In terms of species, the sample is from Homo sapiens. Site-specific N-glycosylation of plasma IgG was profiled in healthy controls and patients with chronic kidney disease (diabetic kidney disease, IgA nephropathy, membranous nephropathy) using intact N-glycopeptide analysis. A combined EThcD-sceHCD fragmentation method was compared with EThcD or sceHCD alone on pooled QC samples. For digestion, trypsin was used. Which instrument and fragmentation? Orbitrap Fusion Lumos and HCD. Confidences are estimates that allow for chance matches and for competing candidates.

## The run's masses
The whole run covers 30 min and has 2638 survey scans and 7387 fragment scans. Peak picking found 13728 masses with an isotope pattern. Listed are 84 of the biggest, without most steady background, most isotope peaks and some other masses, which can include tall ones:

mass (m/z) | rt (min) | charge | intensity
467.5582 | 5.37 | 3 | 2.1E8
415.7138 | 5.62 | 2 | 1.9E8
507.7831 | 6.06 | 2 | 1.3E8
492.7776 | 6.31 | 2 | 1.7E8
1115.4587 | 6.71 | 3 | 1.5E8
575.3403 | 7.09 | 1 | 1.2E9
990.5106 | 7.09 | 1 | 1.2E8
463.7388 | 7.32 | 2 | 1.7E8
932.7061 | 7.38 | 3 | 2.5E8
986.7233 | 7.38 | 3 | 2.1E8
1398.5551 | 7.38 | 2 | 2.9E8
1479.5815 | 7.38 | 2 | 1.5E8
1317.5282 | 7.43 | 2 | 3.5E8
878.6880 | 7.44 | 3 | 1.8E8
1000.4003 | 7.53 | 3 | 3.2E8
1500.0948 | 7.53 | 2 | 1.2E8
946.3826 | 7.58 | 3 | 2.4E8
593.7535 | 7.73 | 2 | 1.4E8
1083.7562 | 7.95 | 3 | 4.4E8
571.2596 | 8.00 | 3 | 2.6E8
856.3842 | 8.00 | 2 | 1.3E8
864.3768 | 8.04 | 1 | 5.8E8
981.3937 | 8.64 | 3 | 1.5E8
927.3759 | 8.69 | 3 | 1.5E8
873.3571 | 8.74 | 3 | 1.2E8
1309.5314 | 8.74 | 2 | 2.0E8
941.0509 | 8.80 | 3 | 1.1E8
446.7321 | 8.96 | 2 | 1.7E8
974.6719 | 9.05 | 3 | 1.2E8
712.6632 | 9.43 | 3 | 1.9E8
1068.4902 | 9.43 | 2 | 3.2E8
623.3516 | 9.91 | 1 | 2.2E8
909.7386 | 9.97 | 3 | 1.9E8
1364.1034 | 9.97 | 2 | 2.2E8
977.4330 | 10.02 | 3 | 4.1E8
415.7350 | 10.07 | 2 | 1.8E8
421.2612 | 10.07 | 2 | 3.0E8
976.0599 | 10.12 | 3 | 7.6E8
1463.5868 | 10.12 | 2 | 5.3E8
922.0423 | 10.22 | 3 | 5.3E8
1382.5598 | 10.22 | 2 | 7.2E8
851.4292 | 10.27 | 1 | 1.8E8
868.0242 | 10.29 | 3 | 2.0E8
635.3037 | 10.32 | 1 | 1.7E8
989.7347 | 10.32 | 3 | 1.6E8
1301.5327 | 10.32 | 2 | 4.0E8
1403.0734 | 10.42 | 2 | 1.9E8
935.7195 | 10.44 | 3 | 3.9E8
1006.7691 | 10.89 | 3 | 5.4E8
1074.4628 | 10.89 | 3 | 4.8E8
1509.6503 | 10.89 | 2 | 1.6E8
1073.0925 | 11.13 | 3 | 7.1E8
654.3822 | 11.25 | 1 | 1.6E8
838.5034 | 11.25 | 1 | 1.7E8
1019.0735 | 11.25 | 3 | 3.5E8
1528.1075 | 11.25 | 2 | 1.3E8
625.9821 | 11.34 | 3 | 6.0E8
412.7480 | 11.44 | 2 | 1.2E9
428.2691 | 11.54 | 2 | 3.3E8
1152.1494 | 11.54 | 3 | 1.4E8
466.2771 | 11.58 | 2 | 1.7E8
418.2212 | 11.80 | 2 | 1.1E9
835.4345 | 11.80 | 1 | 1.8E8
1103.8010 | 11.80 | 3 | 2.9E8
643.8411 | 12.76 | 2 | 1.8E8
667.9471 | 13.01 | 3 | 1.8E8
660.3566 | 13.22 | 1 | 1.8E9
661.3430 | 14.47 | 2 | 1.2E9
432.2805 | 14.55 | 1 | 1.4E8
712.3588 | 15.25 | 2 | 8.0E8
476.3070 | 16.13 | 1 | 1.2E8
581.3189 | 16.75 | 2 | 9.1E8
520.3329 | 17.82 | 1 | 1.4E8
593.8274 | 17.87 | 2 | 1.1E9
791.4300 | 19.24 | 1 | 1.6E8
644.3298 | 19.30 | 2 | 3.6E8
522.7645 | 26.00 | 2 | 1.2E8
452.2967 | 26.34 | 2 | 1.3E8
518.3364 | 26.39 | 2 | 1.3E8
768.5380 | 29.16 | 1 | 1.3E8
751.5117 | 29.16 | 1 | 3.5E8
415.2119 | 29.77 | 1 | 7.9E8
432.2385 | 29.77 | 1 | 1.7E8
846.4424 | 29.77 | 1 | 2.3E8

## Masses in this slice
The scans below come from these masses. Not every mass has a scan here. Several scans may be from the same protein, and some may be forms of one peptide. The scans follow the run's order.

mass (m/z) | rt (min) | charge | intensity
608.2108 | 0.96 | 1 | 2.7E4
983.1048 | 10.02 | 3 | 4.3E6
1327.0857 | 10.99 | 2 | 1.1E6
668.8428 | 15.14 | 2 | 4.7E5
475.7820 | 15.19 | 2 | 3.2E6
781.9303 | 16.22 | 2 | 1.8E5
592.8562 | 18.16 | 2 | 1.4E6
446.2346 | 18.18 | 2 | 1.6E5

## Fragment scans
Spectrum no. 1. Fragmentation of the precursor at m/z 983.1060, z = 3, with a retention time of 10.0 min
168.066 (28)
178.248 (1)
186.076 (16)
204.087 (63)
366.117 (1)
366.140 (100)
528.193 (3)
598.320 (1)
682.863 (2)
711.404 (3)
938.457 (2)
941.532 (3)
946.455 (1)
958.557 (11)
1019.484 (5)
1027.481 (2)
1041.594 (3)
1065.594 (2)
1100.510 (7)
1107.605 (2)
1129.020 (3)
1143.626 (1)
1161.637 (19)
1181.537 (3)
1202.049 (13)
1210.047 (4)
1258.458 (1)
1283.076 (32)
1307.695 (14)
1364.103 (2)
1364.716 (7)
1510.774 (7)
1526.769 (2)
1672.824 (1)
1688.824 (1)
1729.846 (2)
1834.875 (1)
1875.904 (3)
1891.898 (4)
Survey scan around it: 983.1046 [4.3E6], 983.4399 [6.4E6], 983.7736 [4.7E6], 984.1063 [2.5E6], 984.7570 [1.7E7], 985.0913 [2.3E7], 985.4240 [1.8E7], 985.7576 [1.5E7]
Identified fragments: b6 598.32, b7 +I 711.40, HexNAc-2H2O oxonium 168.07, HexNAc-H2O oxonium 186.08, HexNAc oxonium 204.09, HexHexNAc oxonium 366.14, Hex2HexNAc oxonium 528.19, Y2++ 682.86, Y0 958.56, Y1 1161.64, Y2 1364.72, Y3 1526.77, Y4 1688.82
Ranked matches:
1) TPLTANITK with an N-glycan of about 1988 Da, composition not settled, taking the precursor as the M+1 isotope peak (confidence 0.90)

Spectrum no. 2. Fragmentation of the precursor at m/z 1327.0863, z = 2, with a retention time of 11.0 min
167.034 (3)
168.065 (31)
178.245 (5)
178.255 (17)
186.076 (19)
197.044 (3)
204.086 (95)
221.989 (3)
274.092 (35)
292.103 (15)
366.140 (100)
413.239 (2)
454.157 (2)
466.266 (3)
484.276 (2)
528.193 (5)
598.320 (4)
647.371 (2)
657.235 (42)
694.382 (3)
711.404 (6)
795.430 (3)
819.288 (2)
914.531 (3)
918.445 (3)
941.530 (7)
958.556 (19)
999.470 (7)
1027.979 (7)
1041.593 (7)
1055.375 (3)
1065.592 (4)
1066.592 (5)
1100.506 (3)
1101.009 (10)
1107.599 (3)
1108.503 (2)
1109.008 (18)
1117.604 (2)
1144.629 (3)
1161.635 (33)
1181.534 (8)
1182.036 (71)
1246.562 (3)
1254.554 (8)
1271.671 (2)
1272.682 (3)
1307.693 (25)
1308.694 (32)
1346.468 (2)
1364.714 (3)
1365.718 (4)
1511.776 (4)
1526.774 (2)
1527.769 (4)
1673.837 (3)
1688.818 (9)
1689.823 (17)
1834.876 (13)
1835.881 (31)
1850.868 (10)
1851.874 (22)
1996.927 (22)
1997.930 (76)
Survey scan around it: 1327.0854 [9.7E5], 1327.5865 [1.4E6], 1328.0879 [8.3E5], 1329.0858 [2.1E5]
Identified fragments: y6 647.37, b4 413.24, b5 +A 484.28, b6 +N 598.32, b7 +I 711.40, b5-H2O 466.27, b7-NH3 694.38, b8-NH3 795.43, HexNAc-2H2O oxonium 168.07, HexNAc-H2O oxonium 186.08, HexNAc oxonium 204.09, NeuAc-H2O oxonium 274.09, NeuAc oxonium 292.10, HexHexNAc oxonium 366.14, Hex2HexNAc oxonium 528.19, HexHexNAcNeuAc oxonium 657.24, Y0 958.56, Y1 1161.64, Y1+Fuc 1307.69, Y2 1364.71, Y3 1526.77, Y4 1688.82, Y5 1850.87, Y1+Fuc isotope 1308.69, Y2 isotope 1365.72, Y4 isotope 1689.82, Y5 isotope 1851.87
Ranked matches:
1) TPLTAN(HexNAc3Hex4Fuc1NeuAc1)ITK (confidence 0.90)

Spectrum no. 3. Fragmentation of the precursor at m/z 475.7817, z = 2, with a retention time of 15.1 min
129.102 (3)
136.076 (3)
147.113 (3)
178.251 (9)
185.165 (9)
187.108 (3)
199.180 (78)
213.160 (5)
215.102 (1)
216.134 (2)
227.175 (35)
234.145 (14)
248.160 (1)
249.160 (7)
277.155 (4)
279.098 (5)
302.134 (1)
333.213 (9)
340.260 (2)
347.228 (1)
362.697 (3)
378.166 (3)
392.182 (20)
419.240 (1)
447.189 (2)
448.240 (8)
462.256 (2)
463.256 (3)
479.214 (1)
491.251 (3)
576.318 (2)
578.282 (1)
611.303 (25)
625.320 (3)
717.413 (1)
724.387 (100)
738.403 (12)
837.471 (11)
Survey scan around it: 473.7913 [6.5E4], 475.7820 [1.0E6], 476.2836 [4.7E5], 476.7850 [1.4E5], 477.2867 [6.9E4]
Identified fragments: y1 +K 147.11, y2 +S 234.15, y5 +LDY 625.32, y6 +V 724.39, y6++ 362.70, y7 +L 837.47, y7++ 419.24, b2 +LL 227.18, b6 717.41, y1-H2O 129.10, y2-H2O 216.13, a2 199.18, internal LV-CO 185.17, internal LV 213.16, internal DY 279.10, internal LDY 392.18, internal LDYS 479.21, internal VLDY 491.25, immonium Y 136.08
Ranked matches:
1) LLVLDYSK (confidence 0.95)

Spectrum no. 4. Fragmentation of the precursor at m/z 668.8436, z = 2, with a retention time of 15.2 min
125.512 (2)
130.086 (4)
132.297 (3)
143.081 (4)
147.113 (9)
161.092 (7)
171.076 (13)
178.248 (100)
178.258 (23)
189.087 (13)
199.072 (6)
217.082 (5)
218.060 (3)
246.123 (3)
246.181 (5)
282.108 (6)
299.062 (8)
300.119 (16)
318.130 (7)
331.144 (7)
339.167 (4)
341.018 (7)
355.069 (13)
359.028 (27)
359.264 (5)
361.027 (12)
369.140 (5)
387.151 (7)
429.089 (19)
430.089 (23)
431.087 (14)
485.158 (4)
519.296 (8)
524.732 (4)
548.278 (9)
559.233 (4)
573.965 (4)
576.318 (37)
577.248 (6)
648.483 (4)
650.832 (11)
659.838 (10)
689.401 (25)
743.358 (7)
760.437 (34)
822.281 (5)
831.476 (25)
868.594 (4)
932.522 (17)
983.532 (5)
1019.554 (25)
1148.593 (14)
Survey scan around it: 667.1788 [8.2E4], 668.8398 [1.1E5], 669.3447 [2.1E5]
Identified fragments: y1 +K 147.11, y2 +V 246.18, y3 +L 359.26, y4 +C(cam) 519.30, y5 +G 576.32, y6 +L 689.40, y7 +A 760.44, y8 +A 831.48, y9 +T 932.52, y10 +S 1019.55, y11 +E 1148.59, b2 +TS 189.09, b3 +E 318.13, b6 +STA 577.25, y1-NH3 130.09, b2-H2O 171.08, b3-H2O 300.12, b4-H2O 387.15, b6-H2O 559.23, b8-H2O 743.36, a2 161.09, precursor-H2O++ 659.84, internal AA 143.08, internal SE-H2O 199.07, internal SE 217.08, internal GC(cam) 218.06, internal LGC(cam) 331.14
Ranked matches:
1) TSESTAALGC(cam)LVK (confidence 0.99)

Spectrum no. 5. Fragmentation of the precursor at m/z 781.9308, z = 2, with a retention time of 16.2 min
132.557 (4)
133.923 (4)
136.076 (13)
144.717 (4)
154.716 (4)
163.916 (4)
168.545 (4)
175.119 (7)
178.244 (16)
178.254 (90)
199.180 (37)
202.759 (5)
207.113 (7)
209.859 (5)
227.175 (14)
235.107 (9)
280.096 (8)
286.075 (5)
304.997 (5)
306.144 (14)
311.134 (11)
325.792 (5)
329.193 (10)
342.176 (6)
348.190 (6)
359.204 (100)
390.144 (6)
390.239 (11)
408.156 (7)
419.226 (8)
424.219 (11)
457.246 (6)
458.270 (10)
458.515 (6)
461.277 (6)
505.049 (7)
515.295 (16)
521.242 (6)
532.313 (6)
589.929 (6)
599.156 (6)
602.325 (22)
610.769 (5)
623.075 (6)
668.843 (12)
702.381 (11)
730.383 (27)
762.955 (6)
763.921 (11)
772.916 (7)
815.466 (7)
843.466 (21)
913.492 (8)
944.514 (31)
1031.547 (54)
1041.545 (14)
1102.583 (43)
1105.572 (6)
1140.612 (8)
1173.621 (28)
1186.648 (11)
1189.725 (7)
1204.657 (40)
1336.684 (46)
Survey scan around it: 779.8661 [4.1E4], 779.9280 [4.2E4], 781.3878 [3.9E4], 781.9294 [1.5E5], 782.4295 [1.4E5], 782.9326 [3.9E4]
Identified fragments: no ion series assigned
Ranked matches: unassigned

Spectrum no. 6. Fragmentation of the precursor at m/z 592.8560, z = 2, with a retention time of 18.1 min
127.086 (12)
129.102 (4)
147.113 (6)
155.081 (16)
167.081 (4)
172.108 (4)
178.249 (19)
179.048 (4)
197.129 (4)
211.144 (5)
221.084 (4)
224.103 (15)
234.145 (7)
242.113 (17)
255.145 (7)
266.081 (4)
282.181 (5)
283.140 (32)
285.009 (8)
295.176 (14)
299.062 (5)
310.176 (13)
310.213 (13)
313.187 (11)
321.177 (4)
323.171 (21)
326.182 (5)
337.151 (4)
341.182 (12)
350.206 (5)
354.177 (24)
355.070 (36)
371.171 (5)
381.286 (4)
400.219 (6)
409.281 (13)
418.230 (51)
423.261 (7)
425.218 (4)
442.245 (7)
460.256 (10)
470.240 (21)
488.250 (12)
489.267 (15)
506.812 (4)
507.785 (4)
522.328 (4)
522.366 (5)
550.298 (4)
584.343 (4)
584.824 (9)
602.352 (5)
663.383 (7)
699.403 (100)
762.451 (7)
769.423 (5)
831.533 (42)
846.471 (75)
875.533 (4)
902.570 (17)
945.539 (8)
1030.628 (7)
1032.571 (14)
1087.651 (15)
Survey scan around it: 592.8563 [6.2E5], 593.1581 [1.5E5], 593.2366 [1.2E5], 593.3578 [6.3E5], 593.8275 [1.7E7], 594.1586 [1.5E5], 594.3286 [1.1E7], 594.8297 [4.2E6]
Identified fragments: y1 +K 147.11, y2 +Y 310.18, y3 +I 423.26, y4 +V 522.33, y7 +PVL 831.53, y8 +A 902.57, y9 +Q 1030.63, y10 +G 1087.65, b2 +PG 155.08, b3 +Q 283.14, b4 +A 354.18, b6 +PV 550.30, b7 +L 663.38, b8 +V 762.45, b9 +I 875.53, y1-H2O 129.10, b4-NH3 337.15, a2 127.09, a3 255.15, a4 326.18, precursor-NH3++ 584.34, internal PVL 310.21, internal PVLV 409.28, internal PVLVI 522.37
Ranked matches:
1) PGQAPVLVIYK (confidence 0.99)

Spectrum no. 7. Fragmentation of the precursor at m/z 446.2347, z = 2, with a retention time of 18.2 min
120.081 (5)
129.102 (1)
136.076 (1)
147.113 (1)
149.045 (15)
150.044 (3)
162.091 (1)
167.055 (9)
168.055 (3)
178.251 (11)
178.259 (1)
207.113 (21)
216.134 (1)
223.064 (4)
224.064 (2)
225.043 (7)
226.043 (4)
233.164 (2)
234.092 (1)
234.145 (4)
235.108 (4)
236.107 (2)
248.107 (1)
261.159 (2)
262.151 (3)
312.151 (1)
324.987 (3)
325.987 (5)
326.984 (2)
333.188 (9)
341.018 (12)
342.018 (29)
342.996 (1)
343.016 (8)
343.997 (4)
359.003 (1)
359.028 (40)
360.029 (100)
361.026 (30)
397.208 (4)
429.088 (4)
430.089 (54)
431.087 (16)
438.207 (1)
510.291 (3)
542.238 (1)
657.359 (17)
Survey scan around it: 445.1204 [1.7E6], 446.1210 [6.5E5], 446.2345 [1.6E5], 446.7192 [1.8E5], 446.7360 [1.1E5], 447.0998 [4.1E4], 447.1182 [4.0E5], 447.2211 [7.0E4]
Identified fragments: y1 +K 147.11, y2 +S 234.15, y3 +Y 397.21, y4 +L 510.29, y5 +F 657.36, b2 +SF 235.11, y1-H2O 129.10, y2-H2O 216.13, a2 207.11, immonium F 120.08, immonium Y 136.08
Ranked matches:
1) SFFLYSK (confidence 0.85)
2) none of these (confidence 0.15)

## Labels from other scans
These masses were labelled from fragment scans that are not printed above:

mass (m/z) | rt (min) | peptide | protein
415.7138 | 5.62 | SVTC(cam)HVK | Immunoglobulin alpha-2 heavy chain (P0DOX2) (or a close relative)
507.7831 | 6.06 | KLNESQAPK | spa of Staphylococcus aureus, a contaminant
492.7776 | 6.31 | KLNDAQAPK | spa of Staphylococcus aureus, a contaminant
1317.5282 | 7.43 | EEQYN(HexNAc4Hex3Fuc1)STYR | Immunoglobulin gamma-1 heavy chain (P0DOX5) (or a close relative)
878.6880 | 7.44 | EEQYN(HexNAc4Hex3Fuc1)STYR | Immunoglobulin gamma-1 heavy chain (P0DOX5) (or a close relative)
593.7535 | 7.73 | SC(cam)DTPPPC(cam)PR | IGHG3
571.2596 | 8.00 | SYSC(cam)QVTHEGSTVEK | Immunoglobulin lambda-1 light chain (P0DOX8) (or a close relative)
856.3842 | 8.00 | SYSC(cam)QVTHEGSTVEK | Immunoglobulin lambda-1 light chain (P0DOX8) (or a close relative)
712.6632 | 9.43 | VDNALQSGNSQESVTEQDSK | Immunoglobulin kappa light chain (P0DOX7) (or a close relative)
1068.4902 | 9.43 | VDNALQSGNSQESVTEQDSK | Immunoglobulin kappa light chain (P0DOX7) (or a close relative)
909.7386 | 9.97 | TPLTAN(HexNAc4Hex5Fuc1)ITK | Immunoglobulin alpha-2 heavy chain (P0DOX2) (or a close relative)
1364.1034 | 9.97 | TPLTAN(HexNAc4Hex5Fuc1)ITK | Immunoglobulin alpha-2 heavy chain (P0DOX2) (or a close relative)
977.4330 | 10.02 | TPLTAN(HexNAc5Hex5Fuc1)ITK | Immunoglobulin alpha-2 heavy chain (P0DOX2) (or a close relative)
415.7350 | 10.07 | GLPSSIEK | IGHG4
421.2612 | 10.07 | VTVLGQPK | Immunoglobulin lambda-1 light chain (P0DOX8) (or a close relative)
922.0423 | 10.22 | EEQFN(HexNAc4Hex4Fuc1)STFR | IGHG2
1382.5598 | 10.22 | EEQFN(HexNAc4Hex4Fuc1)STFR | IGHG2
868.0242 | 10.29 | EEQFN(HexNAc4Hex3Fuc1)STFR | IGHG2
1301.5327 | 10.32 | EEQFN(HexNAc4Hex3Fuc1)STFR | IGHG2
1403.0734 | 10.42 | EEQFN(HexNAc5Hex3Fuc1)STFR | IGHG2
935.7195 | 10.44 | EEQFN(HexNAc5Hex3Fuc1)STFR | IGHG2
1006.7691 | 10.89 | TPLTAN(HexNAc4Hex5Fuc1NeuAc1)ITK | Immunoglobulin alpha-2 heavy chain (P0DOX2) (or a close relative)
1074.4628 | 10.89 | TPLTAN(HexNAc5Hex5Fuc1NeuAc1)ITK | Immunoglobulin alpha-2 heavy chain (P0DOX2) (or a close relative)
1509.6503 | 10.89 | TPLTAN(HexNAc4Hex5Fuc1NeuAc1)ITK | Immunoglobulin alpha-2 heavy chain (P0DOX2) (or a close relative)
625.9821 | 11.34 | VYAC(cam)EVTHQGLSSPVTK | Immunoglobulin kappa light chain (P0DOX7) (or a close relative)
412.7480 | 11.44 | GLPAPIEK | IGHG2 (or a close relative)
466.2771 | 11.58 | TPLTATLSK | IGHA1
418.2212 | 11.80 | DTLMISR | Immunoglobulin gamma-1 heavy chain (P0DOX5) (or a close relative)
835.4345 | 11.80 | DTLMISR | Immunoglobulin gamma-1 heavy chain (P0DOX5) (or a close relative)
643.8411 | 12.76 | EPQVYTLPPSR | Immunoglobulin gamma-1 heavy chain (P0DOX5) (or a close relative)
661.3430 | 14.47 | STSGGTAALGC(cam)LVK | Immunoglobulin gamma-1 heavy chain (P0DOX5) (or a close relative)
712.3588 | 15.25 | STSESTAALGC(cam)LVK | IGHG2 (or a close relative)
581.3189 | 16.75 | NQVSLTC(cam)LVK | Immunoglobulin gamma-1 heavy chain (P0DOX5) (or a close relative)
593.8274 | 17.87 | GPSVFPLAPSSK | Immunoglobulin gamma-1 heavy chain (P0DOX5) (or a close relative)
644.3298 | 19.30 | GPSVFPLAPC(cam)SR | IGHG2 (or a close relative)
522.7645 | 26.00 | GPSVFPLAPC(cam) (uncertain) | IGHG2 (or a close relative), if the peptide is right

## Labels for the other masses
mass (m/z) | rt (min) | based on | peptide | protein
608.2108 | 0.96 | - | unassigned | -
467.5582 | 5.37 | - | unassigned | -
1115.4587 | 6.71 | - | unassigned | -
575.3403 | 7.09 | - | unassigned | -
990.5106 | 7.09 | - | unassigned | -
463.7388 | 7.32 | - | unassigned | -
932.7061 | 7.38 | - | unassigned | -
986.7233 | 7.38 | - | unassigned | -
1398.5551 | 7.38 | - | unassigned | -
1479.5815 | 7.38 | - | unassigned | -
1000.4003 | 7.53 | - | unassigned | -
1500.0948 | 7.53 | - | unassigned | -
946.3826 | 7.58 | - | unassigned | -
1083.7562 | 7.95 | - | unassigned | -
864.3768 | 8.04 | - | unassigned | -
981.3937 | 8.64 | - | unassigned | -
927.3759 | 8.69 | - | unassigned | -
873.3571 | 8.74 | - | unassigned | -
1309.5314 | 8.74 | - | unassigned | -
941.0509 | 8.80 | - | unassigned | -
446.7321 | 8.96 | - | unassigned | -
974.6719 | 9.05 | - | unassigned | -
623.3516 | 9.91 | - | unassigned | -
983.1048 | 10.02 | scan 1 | TPLTANITK, glycosylated (about 1988 Da of glycan, composition uncertain), taking the precursor as the M+1 isotope peak | Immunoglobulin alpha-2 heavy chain (P0DOX2) (or a close relative)
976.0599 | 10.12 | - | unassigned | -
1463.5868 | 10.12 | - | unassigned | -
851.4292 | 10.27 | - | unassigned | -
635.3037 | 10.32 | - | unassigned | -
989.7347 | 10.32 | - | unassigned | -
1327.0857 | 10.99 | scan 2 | TPLTAN(HexNAc3Hex4Fuc1NeuAc1)ITK | Immunoglobulin alpha-2 heavy chain (P0DOX2) (or a close relative)
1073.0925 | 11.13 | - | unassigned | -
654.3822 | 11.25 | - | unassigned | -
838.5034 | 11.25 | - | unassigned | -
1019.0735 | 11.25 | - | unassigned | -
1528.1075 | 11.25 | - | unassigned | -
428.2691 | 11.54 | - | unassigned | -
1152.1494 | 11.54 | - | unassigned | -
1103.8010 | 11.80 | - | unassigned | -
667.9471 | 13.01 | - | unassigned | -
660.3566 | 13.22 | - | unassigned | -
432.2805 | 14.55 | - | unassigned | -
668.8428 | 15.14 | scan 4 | TSESTAALGC(cam)LVK | IGHG2 (or a close relative)
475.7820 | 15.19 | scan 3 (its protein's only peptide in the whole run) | LLVLDYSK | CPS1 (rests on one peptide)
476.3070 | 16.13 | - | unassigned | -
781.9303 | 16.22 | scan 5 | unassigned | -
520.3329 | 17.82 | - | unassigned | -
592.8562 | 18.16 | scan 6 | PGQAPVLVIYK | IGLV3-27 (or a close relative)
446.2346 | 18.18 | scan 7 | SFFLYSK | Immunoglobulin gamma-1 heavy chain (P0DOX5) (or a close relative)
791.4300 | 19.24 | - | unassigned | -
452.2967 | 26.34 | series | likely an ethoxylated polymer, in a series with steps of C2H4O | -
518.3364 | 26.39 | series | likely an ethoxylated polymer, in a series with steps of C2H4O | -
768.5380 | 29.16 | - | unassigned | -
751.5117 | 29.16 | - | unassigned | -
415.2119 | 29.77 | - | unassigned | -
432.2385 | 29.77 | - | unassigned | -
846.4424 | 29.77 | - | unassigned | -